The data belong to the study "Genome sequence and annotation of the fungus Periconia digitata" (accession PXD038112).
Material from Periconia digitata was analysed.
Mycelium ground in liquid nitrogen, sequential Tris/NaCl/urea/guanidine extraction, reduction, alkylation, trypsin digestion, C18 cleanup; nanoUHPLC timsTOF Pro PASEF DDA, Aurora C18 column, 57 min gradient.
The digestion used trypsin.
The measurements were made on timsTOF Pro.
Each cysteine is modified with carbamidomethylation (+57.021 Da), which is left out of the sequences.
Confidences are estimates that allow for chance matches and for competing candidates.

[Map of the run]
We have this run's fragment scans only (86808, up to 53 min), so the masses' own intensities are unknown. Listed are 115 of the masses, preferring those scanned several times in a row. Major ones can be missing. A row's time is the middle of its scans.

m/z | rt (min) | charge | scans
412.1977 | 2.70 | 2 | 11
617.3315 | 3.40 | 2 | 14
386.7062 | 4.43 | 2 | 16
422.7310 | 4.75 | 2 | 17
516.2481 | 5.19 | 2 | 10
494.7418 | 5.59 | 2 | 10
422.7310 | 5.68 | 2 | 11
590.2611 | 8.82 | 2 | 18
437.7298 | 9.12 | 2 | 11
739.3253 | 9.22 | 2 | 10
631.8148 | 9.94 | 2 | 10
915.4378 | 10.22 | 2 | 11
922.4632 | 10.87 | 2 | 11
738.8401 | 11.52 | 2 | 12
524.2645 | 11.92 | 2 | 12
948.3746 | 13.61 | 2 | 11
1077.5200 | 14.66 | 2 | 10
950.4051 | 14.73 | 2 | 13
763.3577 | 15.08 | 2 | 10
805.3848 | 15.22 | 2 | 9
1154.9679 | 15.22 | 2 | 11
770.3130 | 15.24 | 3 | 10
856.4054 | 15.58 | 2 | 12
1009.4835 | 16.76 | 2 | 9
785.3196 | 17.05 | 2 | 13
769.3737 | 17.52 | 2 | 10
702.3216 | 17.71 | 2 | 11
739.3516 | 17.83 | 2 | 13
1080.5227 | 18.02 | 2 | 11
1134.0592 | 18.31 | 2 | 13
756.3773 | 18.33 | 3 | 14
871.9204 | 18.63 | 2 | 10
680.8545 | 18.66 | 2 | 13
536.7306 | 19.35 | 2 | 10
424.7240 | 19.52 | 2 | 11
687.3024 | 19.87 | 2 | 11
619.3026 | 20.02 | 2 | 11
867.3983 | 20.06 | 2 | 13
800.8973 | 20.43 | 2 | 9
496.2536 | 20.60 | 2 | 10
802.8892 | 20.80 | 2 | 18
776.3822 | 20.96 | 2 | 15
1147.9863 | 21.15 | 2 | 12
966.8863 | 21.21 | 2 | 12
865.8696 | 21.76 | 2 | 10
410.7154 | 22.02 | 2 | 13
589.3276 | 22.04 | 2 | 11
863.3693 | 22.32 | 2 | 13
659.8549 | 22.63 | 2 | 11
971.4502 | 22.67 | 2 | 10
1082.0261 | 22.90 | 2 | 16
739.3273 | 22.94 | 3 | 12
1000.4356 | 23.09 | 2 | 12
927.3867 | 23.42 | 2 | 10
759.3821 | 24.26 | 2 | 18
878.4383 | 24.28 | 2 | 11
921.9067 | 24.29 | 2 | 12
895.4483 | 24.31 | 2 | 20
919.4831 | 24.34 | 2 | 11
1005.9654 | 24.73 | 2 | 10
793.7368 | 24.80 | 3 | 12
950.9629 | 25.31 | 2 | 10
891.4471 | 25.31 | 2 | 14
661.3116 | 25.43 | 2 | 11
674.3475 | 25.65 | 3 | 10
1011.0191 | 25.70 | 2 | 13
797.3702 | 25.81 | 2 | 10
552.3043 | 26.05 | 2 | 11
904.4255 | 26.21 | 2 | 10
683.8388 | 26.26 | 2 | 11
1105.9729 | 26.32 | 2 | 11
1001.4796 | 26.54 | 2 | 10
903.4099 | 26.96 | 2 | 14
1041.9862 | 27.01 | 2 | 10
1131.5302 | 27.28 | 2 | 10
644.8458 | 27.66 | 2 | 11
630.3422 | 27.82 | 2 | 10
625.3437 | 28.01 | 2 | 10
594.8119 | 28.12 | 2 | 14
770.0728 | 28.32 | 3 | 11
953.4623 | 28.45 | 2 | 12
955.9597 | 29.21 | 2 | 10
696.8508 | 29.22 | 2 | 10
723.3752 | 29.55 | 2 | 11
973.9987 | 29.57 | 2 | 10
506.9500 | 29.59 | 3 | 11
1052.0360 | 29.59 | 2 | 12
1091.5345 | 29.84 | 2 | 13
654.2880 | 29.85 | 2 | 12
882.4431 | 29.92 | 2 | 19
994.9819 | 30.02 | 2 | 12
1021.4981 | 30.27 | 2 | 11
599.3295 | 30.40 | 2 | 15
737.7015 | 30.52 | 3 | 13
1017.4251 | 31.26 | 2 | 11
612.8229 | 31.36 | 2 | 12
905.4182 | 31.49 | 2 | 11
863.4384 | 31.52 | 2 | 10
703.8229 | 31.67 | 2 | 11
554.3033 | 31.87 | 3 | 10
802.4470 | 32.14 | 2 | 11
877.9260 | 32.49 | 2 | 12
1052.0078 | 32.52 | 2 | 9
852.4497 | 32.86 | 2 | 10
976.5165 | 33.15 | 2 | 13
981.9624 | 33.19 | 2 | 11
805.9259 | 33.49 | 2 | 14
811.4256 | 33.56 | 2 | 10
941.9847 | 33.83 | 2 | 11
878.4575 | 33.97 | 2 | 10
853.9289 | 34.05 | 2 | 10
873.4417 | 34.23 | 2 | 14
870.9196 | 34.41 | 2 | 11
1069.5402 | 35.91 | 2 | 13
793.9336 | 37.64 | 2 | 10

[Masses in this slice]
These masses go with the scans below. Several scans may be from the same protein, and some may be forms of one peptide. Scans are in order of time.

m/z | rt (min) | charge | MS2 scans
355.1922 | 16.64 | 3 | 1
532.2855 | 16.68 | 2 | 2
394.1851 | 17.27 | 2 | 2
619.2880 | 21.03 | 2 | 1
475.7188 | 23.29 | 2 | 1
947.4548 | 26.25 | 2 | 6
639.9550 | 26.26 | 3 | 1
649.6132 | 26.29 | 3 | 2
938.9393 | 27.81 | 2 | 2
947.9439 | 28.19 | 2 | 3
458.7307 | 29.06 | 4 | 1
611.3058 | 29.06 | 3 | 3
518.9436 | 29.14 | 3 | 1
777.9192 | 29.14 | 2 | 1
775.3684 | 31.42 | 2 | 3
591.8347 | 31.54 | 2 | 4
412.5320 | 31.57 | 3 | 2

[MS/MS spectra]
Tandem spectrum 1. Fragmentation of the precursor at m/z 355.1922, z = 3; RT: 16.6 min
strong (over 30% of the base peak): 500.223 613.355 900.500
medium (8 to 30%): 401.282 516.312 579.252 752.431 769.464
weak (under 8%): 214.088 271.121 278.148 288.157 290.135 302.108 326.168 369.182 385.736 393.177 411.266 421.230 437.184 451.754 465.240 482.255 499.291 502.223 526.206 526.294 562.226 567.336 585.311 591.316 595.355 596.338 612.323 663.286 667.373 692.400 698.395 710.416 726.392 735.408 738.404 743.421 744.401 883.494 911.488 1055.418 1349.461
Likeliest peptide: YMRPDLIR
Confidence in the match: 0.99
From: Cyanide hydratase (PDIGIT_LOCUS6106, A0A9W4UBP4)
Annotated peaks: 326.17 int. PDL | 369.18 int. RPD | 401.28 y3 | 499.29 y4-NH3 | 500.22 int. MRPD | 516.31 y4 | 595.36 y5-H2O | 596.34 y5-NH3 | 613.36 y5 | 663.29 b5 | 752.43 y6-NH3 | 769.46 y6 | 883.49 y7-NH3 | 900.50 y7

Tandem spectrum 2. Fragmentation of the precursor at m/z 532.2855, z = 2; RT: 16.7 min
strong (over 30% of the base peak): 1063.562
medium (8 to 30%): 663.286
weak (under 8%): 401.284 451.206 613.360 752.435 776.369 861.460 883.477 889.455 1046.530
The same neutral mass as scan 1, in a different charge state and at about the same time. Shared peaks include that scan's b5, y3 and y5.
Likeliest peptide: YMRPDLIR
Confidence in the match: 0.99
From: Cyanide hydratase (PDIGIT_LOCUS6106, A0A9W4UBP4)
Annotated peaks: 401.28 y3 | 451.21 b3 | 613.36 y5 | 663.29 b5 | 752.44 y6-NH3 | 776.37 b6 | 861.46 a7 | 883.48 y7-NH3 | 889.46 b7 | 1063.56 precursor

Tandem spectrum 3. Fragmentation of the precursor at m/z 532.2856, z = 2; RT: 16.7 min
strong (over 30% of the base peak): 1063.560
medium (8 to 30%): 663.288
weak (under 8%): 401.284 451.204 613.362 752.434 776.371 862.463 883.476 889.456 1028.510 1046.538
The same precursor as scan 2 and at about the same time. Recurring here: that scan's b3, b5, b6, b7, y3 and y5.
Likeliest peptide: YMRPDLIR
Confidence in the match: 0.99
From: Cyanide hydratase (PDIGIT_LOCUS6106, A0A9W4UBP4)
Annotated peaks: 401.28 y3 | 451.20 b3 | 613.36 y5 | 663.29 b5 | 752.43 y6-NH3 | 776.37 b6 | 883.48 y7-NH3 | 889.46 b7 | 1063.56 precursor

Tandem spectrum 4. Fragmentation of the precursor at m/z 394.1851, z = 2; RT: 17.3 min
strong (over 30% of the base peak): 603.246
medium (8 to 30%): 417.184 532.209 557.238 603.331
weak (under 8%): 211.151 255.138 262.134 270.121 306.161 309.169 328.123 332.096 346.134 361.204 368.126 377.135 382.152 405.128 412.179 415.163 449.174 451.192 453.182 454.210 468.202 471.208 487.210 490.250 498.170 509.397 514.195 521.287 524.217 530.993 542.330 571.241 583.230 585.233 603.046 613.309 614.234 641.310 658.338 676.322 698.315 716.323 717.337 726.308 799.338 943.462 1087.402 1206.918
Likeliest peptide: ALADFGGH
Confidence in the match: 0.99
From: Cyanide hydratase (PDIGIT_LOCUS6106, A0A9W4UBP4)
Annotated peaks: 417.18 y4 | 514.20 y5-H2O | 532.21 y5 | 585.23 y6-H2O | 603.25 y6 | 698.32 y7-H2O | 716.32 y7

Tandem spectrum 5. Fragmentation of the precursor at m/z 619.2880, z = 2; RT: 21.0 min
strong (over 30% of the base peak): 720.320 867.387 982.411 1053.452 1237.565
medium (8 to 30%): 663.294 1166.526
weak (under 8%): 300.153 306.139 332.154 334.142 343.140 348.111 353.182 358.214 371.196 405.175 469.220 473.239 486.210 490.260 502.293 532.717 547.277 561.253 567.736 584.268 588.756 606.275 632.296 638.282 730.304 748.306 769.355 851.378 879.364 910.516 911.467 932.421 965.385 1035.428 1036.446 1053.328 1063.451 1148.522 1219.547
Compared with scan 4, the neutral mass is about 450.21 Da heavier. Moved by the same mass: that scan's y4 to 867.39 (y7 here), y5 to 982.41 (y8 here), y6 to 1053.45 (y9 here), y7 to 1166.53 (y10 here).
Likeliest peptide: ALADFGGHYMR
Confidence in the match: 0.99
From: Cyanide hydratase (PDIGIT_LOCUS6106, A0A9W4UBP4)
Annotated peaks: 300.15 int. LAD | 332.15 y5^2 | 353.18 b4-H2O | 371.20 b4 | 469.22 y3 | 606.28 y4 | 632.30 b7 | 663.29 y5 | 720.32 y6 | 769.36 b8 | 867.39 y7 | 932.42 b9 | 965.39 y8-NH3 | 982.41 y8 | 1035.43 y9-H2O | 1053.45 y9 | 1063.45 b10 | 1148.52 y10-H2O | 1166.53 y10 | 1237.57 precursor

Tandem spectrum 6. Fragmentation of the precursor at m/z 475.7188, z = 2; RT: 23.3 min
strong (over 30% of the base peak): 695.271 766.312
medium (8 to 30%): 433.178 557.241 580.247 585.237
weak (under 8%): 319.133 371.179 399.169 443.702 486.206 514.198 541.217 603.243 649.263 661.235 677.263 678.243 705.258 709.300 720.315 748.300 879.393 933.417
Against scan 4, the neutral mass is about 163.07 Da heavier. Moved by the same mass: scan 4's y4 to 580.25 (y5 here), y5 to 695.27 (y6 here), y6 to 766.31 (y7 here), y7 to 879.39 (y8 here).
Likeliest peptide: ALADFGGHY
Confidence in the match: 0.99
From: Cyanide hydratase (PDIGIT_LOCUS6106, A0A9W4UBP4)
Annotated peaks: 319.13 y2 | 433.18 y4 | 580.25 y5 | 677.26 y6-H2O | 695.27 y6 | 748.30 y7-H2O | 766.31 y7 | 879.39 y8

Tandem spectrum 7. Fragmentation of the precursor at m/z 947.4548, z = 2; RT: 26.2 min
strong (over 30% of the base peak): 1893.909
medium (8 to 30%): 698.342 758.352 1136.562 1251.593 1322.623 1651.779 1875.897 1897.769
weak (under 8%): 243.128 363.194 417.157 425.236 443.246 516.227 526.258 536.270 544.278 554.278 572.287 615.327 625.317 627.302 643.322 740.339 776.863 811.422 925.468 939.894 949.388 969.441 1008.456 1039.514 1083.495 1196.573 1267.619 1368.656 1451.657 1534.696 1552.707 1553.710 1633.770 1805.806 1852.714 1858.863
Likeliest peptide: ELVTEADPNGGIATYSTR
Confidence in the match: 0.99
From: Cyanide hydratase (PDIGIT_LOCUS6106, A0A9W4UBP4)
Annotated peaks: 243.13 b2 | 363.19 y3 | 417.16 int. TEAD | 425.24 b4-H2O | 443.25 b4 | 526.26 y4 | 554.28 b5-H2O | 572.29 b5 | 615.33 a6 | 625.32 b6-H2O | 627.30 y5 | 643.32 b6 | 698.34 y6 | 740.34 b7-H2O | 758.35 b7 | 776.86 y15^2 | 811.42 y7 | 925.47 y9 | 969.44 b9 | 1008.46 b10-H2O | 1039.51 y10 | 1083.50 b11 | 1136.56 y11 | 1196.57 b12 | 1251.59 y12 | 1267.62 b13 | 1322.62 y13 | 1368.66 b14 | 1451.66 y14 | 1534.70 y15-H2O | 1552.71 y15 | 1553.71 y15 iso1 | 1633.77 y16-H2O | 1651.78 y16 | 1893.91 precursor

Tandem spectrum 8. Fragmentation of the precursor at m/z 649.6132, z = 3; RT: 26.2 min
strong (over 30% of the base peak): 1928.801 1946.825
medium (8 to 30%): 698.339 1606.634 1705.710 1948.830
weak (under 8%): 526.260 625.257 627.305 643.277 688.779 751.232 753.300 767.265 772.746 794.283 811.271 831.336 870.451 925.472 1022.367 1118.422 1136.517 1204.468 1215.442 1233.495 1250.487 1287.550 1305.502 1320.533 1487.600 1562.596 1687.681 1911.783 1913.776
Likeliest peptide: ELVTEADPNGGIATYSTR with an iron(III) ion in place of three protons (+52.911 Da); the site is not settled
Confidence in the match: 0.40
From: Cyanide hydratase (PDIGIT_LOCUS6106, A0A9W4UBP4), if the peptide is right
Annotated peaks: 526.26 y4 | 627.31 y5 | 698.34 y6 | 811.27 b7 | 925.47 y9 | 1022.37 b9 | 1320.53 b13 | 1687.68 y16-NH3 | 1946.83 precursor

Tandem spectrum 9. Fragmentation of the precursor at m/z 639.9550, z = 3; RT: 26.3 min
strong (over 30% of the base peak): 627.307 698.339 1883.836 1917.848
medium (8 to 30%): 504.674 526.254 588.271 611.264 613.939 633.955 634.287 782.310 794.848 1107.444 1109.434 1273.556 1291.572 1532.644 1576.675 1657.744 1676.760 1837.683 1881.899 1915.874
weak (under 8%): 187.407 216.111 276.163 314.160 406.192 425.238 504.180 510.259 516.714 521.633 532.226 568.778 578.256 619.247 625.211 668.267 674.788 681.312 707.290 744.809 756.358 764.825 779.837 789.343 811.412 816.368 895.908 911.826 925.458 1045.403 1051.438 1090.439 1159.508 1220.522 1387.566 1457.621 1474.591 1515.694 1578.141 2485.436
Likeliest peptide: ELVTEADPNGGIATYSTR and an aluminium ion in place of three protons (+23.958 Da), position not fixed by the fragments
Confidence in the match: 0.40
From: Cyanide hydratase (PDIGIT_LOCUS6106, A0A9W4UBP4), if the peptide is right
Annotated peaks: 276.16 y2 | 314.16 y5^2 | 425.24 b4-H2O | 510.26 int. PNGGIA | 526.25 y4 | 568.78 y11^2 | 627.31 y5 | 633.96 precursor-H2O^3 | 634.29 precursor-NH3^3 | 681.31 y6-NH3 | 698.34 y6 | 779.84 y15-H2O^2 | 782.31 b7 | 811.41 y7 | 925.46 y9 | 1090.44 b11-NH3 | 1107.44 b11 | 1220.52 b12 | 1273.56 b13-H2O | 1291.57 b13 | 1457.62 y14-H2O | 1576.68 y15 | 1657.74 y16-H2O | 1917.85 precursor

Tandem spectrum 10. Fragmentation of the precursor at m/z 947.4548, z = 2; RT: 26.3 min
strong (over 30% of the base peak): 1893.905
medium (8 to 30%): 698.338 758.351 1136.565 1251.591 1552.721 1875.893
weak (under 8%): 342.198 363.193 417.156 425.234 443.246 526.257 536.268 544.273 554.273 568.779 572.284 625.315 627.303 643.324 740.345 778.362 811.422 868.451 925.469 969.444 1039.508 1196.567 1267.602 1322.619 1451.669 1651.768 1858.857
Same precursor as scan 7 and at about the same time. Recurring here: that scan's y9, y10, y11, y12, y13, y14, y15 and y16.
Likeliest peptide: ELVTEADPNGGIATYSTR
Confidence in the match: 0.99
From: Cyanide hydratase (PDIGIT_LOCUS6106, A0A9W4UBP4)
Annotated peaks: 342.20 b3 | 363.19 y3 | 417.16 int. TEAD | 425.23 b4-H2O | 443.25 b4 | 526.26 y4 | 554.27 b5-H2O | 568.78 y11^2 | 572.28 b5 | 625.32 b6-H2O | 627.30 y5 | 643.32 b6 | 698.34 y6 | 740.35 b7-H2O | 758.35 b7 | 811.42 y7 | 868.45 y8 | 925.47 y9 | 969.44 b9 | 1039.51 y10 | 1136.57 y11 | 1196.57 b12 | 1251.59 y12 | 1267.60 b13 | 1322.62 y13 | 1451.67 y14 | 1552.72 y15 | 1651.77 y16 | 1893.91 precursor

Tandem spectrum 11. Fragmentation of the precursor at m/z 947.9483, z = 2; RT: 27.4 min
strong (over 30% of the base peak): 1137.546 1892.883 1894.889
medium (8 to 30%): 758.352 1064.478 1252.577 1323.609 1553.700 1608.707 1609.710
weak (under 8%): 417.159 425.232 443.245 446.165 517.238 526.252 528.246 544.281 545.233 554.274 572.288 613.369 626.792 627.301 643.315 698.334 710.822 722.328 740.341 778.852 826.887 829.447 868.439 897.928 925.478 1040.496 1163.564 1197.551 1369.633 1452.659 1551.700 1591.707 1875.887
Compared with scan 7, this peptide measures about 0.99 Da heavier. Recurring here: that scan's b4, b5, b6, b7, y4, y5, y6 and y9. Shifted by that mass: scan 7's b12 to 1197.55, b14 to 1369.63, y10 to 1040.50, y11 to 1137.55, y12 to 1252.58.
Likeliest peptide: ELVTEADPN(deam)GGIATYSTR
Confidence in the match: 0.99
From: Cyanide hydratase (PDIGIT_LOCUS6106, A0A9W4UBP4)
Annotated peaks: 417.16 int. TEAD | 425.23 b4-H2O | 443.25 b4 | 526.25 y4 | 554.27 b5-H2O | 572.29 b5 | 626.79 y12^2 | 627.30 y5 | 643.32 b6 | 698.33 y6 | 740.34 b7-H2O | 758.35 b7 | 826.89 y16^2 | 868.44 y8 | 925.48 y9 | 1040.50 y10 | 1137.55 y11 | 1197.55 b12 | 1252.58 y12 | 1323.61 y13 | 1369.63 b14 | 1452.66 y14 | 1553.70 y15 | 1894.89 precursor

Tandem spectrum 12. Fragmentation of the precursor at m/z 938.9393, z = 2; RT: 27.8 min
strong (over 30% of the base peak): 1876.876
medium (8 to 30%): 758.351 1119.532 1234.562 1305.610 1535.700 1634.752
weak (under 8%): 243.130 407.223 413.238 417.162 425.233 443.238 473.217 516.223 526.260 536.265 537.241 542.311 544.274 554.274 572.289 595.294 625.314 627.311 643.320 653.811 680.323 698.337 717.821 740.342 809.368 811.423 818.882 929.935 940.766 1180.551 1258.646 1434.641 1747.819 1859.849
Compared with scan 7, this peptide measures about 17.03 Da lighter. Recurring here: that scan's b4, b5, b6, b7, y4, y5, y6 and y7. Moved by the same mass: scan 7's y11 to 1119.53, y12 to 1234.56, y13 to 1305.61, y14 to 1434.64, y15 to 1535.70.
Likeliest peptide: ELVTEADPN(-nh3)GGIATYSTR
Confidence in the match: 0.70
From: Cyanide hydratase (PDIGIT_LOCUS6106, A0A9W4UBP4), if the peptide is right
Annotated peaks: 243.13 b2 | 425.23 b4-H2O | 443.24 b4 | 526.26 y4 | 554.27 b5-H2O | 572.29 b5 | 625.31 b6-H2O | 627.31 y5 | 643.32 b6 | 680.32 y6-H2O | 698.34 y6 | 717.82 y14^2 | 740.34 b7-H2O | 758.35 b7 | 809.37 y16-NH3^2 | 811.42 y7 | 929.94 precursor-H2O^2 | 1119.53 y11 | 1234.56 y12 | 1305.61 y13 | 1434.64 y14 | 1535.70 y15 | 1634.75 y16 | 1747.82 y17 | 1876.88 precursor

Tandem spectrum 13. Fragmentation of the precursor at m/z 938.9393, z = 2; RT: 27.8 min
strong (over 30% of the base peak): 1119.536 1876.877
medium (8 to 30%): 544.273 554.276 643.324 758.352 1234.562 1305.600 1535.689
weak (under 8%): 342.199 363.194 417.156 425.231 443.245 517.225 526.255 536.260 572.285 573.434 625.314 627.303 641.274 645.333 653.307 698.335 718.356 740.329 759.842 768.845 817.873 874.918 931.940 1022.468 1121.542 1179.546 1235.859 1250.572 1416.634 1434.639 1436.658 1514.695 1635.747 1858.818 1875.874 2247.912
Compared with scan 7, the neutral mass is about 17.03 Da lighter. The peaks in common include that scan's b4, b5, b6, b7, y3, y4, y5 and y6. Shifted by that mass: that scan's b12 to 1179.55, b13 to 1250.57, y10 to 1022.47, y11 to 1119.54, y12 to 1234.56.
Likeliest peptide: ELVTEADPN(-nh3)GGIATYSTR
Confidence in the match: 0.70
From: Cyanide hydratase (PDIGIT_LOCUS6106, A0A9W4UBP4), if the peptide is right
Annotated peaks: 342.20 b3 | 363.19 y3 | 417.16 int. TEAD | 425.23 b4-H2O | 443.25 b4 | 526.26 y4 | 554.28 b5-H2O | 572.29 b5 | 625.31 b6-H2O | 627.30 y5 | 643.32 b6 | 653.31 y13^2 | 698.34 y6 | 740.33 b7-H2O | 758.35 b7 | 759.84 y15-NH3^2 | 817.87 y16^2 | 1022.47 y10 | 1119.54 y11 | 1179.55 b12 | 1234.56 y12 | 1250.57 b13 | 1305.60 y13 | 1416.63 y14-H2O | 1434.64 y14 | 1514.70 b15 | 1535.69 y15 | 1876.88 precursor

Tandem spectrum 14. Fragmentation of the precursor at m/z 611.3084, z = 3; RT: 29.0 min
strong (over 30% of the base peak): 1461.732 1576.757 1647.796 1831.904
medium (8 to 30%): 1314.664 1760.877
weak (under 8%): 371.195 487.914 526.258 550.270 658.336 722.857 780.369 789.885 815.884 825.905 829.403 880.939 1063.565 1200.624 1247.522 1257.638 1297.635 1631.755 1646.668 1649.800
Compared with scan 5, the neutral mass is about 594.34 Da heavier. Shifted by that mass: scan 5's y3 to 1063.57 (y8 here), y4 to 1200.62 (y9 here), y5 to 1257.64 (y10 here), y6 to 1314.66 (y11 here), y7 to 1461.73 (y12 here).
Likeliest peptide: ALADFGGHYMRPDLIR
Confidence in the match: 0.99
From: Cyanide hydratase (PDIGIT_LOCUS6106, A0A9W4UBP4)
Annotated peaks: 526.26 y13^3 | 722.86 y12-NH3^2 | 780.37 y13-NH3^2 | 815.88 y14-NH3^2 | 829.40 b15^2 | 880.94 y15^2 | 1063.57 y8 | 1200.62 y9 | 1257.64 y10 | 1297.64 y11-NH3 | 1314.66 y11 | 1461.73 y12 | 1576.76 y13 | 1647.80 y14 | 1760.88 y15 | 1831.90 precursor

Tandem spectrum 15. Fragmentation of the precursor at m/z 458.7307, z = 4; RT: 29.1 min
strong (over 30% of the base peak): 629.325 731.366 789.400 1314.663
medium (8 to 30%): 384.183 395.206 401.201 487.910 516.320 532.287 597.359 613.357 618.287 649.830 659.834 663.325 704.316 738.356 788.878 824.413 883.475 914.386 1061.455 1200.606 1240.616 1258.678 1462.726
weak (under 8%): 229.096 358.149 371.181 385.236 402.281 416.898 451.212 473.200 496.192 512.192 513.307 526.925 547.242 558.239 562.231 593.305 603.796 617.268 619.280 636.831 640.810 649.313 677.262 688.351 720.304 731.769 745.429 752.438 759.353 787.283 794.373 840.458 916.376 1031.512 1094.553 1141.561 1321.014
Against scan 5, the neutral mass is about 594.33 Da heavier. Moved by the same mass, divided by the ion's charge: that scan's y4 to 1200.61 (y9 here), y5^2 to 629.33 (y10^2 here), y6 to 1314.66 (y11 here).
Likeliest peptide: ALADFGGHYMRPDLIR
Confidence in the match: 0.99
From: Cyanide hydratase (PDIGIT_LOCUS6106, A0A9W4UBP4)
Annotated peaks: 358.15 int. GHY | 385.24 y6^2 | 451.21 int. YMR | 487.91 y12^3 | 516.32 y4 | 532.29 y8^2 | 613.36 y5 | 629.33 y10^2 | 649.31 y11-NH3^2 | 731.37 y12^2 | 752.44 y6-NH3 | 788.88 y13^2 | 824.41 y14^2 | 883.48 y7-NH3 | 1200.61 y9 | 1240.62 y10-NH3 | 1314.66 y11

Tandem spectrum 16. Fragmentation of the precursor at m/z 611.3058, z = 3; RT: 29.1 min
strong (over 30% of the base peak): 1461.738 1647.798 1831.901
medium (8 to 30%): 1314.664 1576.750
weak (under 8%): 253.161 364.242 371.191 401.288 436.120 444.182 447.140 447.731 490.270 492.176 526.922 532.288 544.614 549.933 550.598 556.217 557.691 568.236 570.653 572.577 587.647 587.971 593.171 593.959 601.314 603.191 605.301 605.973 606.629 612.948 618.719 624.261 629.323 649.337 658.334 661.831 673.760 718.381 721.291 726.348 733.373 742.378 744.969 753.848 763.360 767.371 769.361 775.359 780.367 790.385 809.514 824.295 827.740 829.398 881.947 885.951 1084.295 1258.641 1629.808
The same neutral mass as scan 15, in a different charge state and at about the same time. Shared peaks include scan 15's y8^2, y10^2 and y11.
Likeliest peptide: ALADFGGHYMRPDLIR
Confidence in the match: 0.99
From: Cyanide hydratase (PDIGIT_LOCUS6106, A0A9W4UBP4)
Annotated peaks: 371.19 b4 | 401.29 y3 | 532.29 y8^2 | 605.30 precursor-H2O^3 | 629.32 y10^2 | 769.36 b8 | 780.37 y13-NH3^2 | 829.40 b15^2 | 1314.66 y11 | 1461.74 y12 | 1576.75 y13 | 1629.81 y14-H2O | 1647.80 y14

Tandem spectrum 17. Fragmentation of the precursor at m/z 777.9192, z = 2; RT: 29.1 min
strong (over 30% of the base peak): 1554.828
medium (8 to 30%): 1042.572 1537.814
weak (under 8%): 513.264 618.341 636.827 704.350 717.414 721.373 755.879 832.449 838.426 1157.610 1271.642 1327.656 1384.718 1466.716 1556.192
Likeliest peptide: LGLNDPIDVVKEDK
Confidence in the match: 0.99
From: Cyanide hydratase (PDIGIT_LOCUS6106, A0A9W4UBP4)
Annotated peaks: 513.26 b5 | 618.34 y5 | 717.41 y6 | 721.37 y13^2 | 832.45 y7 | 838.43 b8 | 1042.57 y9 | 1157.61 y10 | 1271.64 y11 | 1384.72 y12 | 1554.83 precursor

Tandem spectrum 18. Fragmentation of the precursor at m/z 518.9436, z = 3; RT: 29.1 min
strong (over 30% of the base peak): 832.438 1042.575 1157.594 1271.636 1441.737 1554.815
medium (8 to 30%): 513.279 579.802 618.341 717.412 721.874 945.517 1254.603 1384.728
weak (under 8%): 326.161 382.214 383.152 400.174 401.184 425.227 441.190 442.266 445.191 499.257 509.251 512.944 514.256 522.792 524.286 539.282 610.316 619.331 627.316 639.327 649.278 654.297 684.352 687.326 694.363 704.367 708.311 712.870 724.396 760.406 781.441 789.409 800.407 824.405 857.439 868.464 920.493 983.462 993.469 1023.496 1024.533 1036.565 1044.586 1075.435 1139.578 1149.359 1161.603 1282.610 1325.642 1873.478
Same neutral mass as scan 17, in a different charge state and at about the same time. The peaks in common include scan 17's y5, y6, y7, y9, y10, y11 and y12.
Likeliest peptide: LGLNDPIDVVKEDK
Confidence in the match: 0.99
From: Cyanide hydratase (PDIGIT_LOCUS6106, A0A9W4UBP4)
Annotated peaks: 442.27 int. DVVK | 512.94 precursor-H2O^3 | 513.28 precursor-NH3^3 | 610.32 b6 | 618.34 y5 | 627.32 y11-H2O^2 | 684.35 y12-NH3^2 | 712.87 y13-NH3^2 | 717.41 y6 | 832.44 y7 | 945.52 y8 | 1036.57 b10 | 1042.58 y9 | 1139.58 y10-H2O | 1157.59 y10 | 1254.60 y11-NH3 | 1271.64 y11 | 1384.73 y12 | 1441.74 y13

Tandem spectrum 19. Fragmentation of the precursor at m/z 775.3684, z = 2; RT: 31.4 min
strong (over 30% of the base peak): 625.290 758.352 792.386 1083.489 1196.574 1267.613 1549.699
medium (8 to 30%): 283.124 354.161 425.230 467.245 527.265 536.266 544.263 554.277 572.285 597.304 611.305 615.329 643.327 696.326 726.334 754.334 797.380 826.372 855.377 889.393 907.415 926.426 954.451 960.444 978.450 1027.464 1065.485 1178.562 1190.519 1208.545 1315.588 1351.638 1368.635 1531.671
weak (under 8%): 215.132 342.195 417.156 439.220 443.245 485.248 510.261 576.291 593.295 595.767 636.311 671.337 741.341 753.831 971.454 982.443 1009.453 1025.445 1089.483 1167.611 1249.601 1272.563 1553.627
Relative to scan 7, this peptide measures about 344.17 Da lighter. Shared peaks include that scan's b4, b5, b6, b7, b11, b12, b13 and b14. Moved by the same mass: that scan's y5 to 283.12 (y2 here), y6 to 354.16 (y3 here), y7 to 467.25 (y4 here), y11 to 792.39 (y8 here), y12 to 907.42 (y9 here).
Likeliest peptide: ELVTEADPNGGIATY
Confidence in the match: 0.99
From: Cyanide hydratase (PDIGIT_LOCUS6106, A0A9W4UBP4)
Annotated peaks: 283.12 y2 | 342.20 b3 | 354.16 y3 | 417.16 int. TEAD | 425.23 b4-H2O | 443.25 b4 | 467.25 y4 | 510.26 int. PNGGIA | 554.28 b5-H2O | 572.29 b5 | 615.33 a6 | 643.33 b6 | 758.35 b7 | 792.39 y8 | 889.39 y9-H2O | 907.42 y9 | 960.44 y10-H2O | 978.45 y10 | 1009.45 b10-NH3 | 1065.49 b11-H2O | 1083.49 b11 | 1089.48 y11-H2O | 1178.56 b12-H2O | 1190.52 y12-H2O | 1196.57 b12 | 1208.55 y12 | 1249.60 b13-H2O | 1267.61 b13 | 1351.64 b14-NH3 | 1368.64 b14

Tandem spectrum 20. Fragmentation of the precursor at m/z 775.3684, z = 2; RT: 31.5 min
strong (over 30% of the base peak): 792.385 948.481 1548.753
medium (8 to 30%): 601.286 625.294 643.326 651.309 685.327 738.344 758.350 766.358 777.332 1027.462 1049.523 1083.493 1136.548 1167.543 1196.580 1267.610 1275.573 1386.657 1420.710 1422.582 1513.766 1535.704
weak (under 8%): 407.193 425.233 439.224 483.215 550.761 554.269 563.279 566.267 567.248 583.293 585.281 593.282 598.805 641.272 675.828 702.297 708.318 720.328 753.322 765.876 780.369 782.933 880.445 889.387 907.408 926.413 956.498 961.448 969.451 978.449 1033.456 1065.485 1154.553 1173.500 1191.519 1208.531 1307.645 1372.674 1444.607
The same precursor as scan 19 and at about the same time. Recurring here: scan 19's b7, b11, b12, b13, y8, y9, y10 and y12.
Likeliest peptide: ELVTEADPNGGIATY
Confidence in the match: 0.99
From: Cyanide hydratase (PDIGIT_LOCUS6106, A0A9W4UBP4)
Annotated peaks: 425.23 b4-H2O | 563.28 y6-H2O | 643.33 b6 | 758.35 b7 | 766.36 precursor-H2O^2 | 792.39 y8 | 907.41 y9 | 969.45 b9 | 978.45 y10 | 1065.49 b11-H2O | 1083.49 b11 | 1191.52 y12-NH3 | 1196.58 b12 | 1208.53 y12 | 1267.61 b13 | 1420.71 y14

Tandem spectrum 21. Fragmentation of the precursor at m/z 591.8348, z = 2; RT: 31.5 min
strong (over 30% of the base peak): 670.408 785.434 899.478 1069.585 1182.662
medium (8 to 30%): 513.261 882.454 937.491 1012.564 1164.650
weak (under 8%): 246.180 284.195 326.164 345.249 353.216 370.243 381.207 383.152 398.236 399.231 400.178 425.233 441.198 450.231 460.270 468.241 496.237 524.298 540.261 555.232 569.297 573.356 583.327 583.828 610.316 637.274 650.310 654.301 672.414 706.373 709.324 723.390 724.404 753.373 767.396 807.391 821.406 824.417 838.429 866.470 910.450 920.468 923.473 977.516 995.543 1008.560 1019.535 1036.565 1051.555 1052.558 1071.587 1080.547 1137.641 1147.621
Against scan 18, this peptide measures about 372.15 Da lighter. Recurring here: that scan's b6 and b10. Moved by the same mass: scan 18's y5 to 246.18 (y2 here), y6 to 345.25 (y3 here), y8 to 573.36 (y5 here), y9 to 670.41 (y6 here), y10 to 785.43 (y7 here).
Likeliest peptide: LGLNDPIDVVK
Confidence in the match: 0.99
From: Cyanide hydratase (PDIGIT_LOCUS6106, A0A9W4UBP4)
Annotated peaks: 246.18 y2 | 284.20 b3 | 345.25 y3 | 370.24 a4 | 381.21 b4-NH3 | 398.24 b4 | 400.18 int. GLND | 441.20 int. DPID | 460.27 y4 | 496.24 b5-NH3 | 513.26 b5 | 573.36 y5 | 583.33 precursor-NH3^2 | 610.32 b6 | 670.41 y6 | 706.37 b7-NH3 | 723.39 b7 | 785.43 y7 | 821.41 b8-NH3 | 838.43 b8 | 882.45 y8-NH3 | 899.48 y8 | 920.47 b9-NH3 | 937.49 b9 | 995.54 y9-NH3 | 1008.56 a10 | 1012.56 y9 | 1019.54 b10-NH3 | 1036.57 b10 | 1051.56 y10-H2O | 1052.56 y10-NH3 | 1069.59 y10 | 1182.66 precursor

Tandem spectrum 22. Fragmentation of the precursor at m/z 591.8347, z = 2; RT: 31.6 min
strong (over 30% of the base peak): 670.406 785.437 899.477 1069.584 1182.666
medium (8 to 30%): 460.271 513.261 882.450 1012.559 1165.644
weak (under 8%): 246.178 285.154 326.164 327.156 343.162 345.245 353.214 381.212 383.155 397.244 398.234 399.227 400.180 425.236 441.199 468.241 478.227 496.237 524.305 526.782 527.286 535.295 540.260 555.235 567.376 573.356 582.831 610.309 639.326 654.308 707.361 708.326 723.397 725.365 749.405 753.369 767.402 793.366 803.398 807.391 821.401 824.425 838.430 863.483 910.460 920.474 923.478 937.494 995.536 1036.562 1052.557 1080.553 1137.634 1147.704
Same precursor as scan 21 and at about the same time. The peaks in common include scan 21's y3, y4, y5, y6, y7, y8, y9 and y10.
Likeliest peptide: LGLNDPIDVVK
Confidence in the match: 0.99
From: Cyanide hydratase (PDIGIT_LOCUS6106, A0A9W4UBP4)
Annotated peaks: 246.18 y2 | 285.15 int. GLN | 345.25 y3 | 381.21 b4-NH3 | 398.23 b4 | 400.18 int. GLND | 425.24 int. PIDV | 460.27 y4 | 496.24 b5-NH3 | 513.26 b5 | 524.31 int. PIDVV | 526.78 y10-NH3^2 | 535.30 y10^2 | 573.36 y5 | 582.83 precursor-H2O^2 | 610.31 b6 | 670.41 y6 | 723.40 b7 | 785.44 y7 | 821.40 b8-NH3 | 838.43 b8 | 882.45 y8-NH3 | 899.48 y8 | 920.47 b9-NH3 | 937.49 b9 | 995.54 y9-NH3 | 1012.56 y9 | 1036.56 b10 | 1052.56 y10-NH3 | 1069.58 y10 | 1182.67 precursor

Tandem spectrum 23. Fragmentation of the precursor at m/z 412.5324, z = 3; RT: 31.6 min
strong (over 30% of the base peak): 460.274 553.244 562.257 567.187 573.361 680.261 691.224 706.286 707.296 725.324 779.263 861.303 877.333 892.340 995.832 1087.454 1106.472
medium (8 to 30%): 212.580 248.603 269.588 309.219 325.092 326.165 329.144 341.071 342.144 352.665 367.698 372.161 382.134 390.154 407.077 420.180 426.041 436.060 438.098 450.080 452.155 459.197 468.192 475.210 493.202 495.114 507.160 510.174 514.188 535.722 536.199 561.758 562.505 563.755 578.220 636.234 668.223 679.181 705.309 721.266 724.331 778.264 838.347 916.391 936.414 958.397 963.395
Likeliest peptide: LGLNDPIDVVK with an iron(III) ion in place of three protons (+52.911 Da) (unlocalised)
Confidence in the match: 0.40
From: Cyanide hydratase (PDIGIT_LOCUS6106, A0A9W4UBP4), if the peptide is right
Annotated peaks: 460.27 y4 | 468.19 y8-NH3^2 | 553.24 y10-NH3^2 | 561.76 y10^2 | 573.36 y5 | 838.35 y7

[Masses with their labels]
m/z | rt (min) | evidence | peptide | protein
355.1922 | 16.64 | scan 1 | YMRPDLIR | Cyanide hydratase (A0A9W4UBP4)
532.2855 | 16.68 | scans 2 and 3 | YMRPDLIR | Cyanide hydratase (A0A9W4UBP4)
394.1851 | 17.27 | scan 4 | ALADFGGH | Cyanide hydratase (A0A9W4UBP4)
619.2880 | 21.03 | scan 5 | ALADFGGHYMR | Cyanide hydratase (A0A9W4UBP4)
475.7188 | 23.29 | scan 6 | ALADFGGHY | Cyanide hydratase (A0A9W4UBP4)
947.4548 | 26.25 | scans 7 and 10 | ELVTEADPNGGIATYSTR | Cyanide hydratase (A0A9W4UBP4)
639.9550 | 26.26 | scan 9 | ELVTEADPNGGIATYSTR with an aluminium ion in place of three protons (+23.958 Da); the site is not settled (only a guess) | Cyanide hydratase (A0A9W4UBP4), if the peptide is right
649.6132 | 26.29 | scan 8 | ELVTEADPNGGIATYSTR with an iron(III) ion in place of three protons (+52.911 Da); the site is not settled (only a guess) | Cyanide hydratase (A0A9W4UBP4), if the peptide is right
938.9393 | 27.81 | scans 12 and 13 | ELVTEADPN(-nh3)GGIATYSTR (uncertain) | Cyanide hydratase (A0A9W4UBP4), if the peptide is right
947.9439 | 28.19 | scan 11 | ELVTEADPN(deam)GGIATYSTR | Cyanide hydratase (A0A9W4UBP4)
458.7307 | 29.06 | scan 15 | ALADFGGHYMRPDLIR | Cyanide hydratase (A0A9W4UBP4)
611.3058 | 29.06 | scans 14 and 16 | ALADFGGHYMRPDLIR | Cyanide hydratase (A0A9W4UBP4)
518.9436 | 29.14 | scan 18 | LGLNDPIDVVKEDK | Cyanide hydratase (A0A9W4UBP4)
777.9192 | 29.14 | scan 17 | LGLNDPIDVVKEDK | Cyanide hydratase (A0A9W4UBP4)
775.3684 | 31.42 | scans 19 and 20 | ELVTEADPNGGIATY | Cyanide hydratase (A0A9W4UBP4)
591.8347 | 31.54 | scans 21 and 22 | LGLNDPIDVVK | Cyanide hydratase (A0A9W4UBP4)
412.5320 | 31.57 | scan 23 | LGLNDPIDVVK with an iron(III) ion in place of three protons (+52.911 Da); the site is not settled (only a guess) | Cyanide hydratase (A0A9W4UBP4), if the peptide is right

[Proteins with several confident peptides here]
- Scans 1, 2, 3, 4, 5, 6, 7, 10, 11, 14, 15, 16, 17, 18, 19, 20, 21 and 22: 9 peptides of Cyanide hydratase (PDIGIT_LOCUS6106, A0A9W4UBP4). These scans cover residues 293-308, 317-334 and 337-350 of its 369 residues. Scans 8, 9, 12, 13 and 23 may belong here too.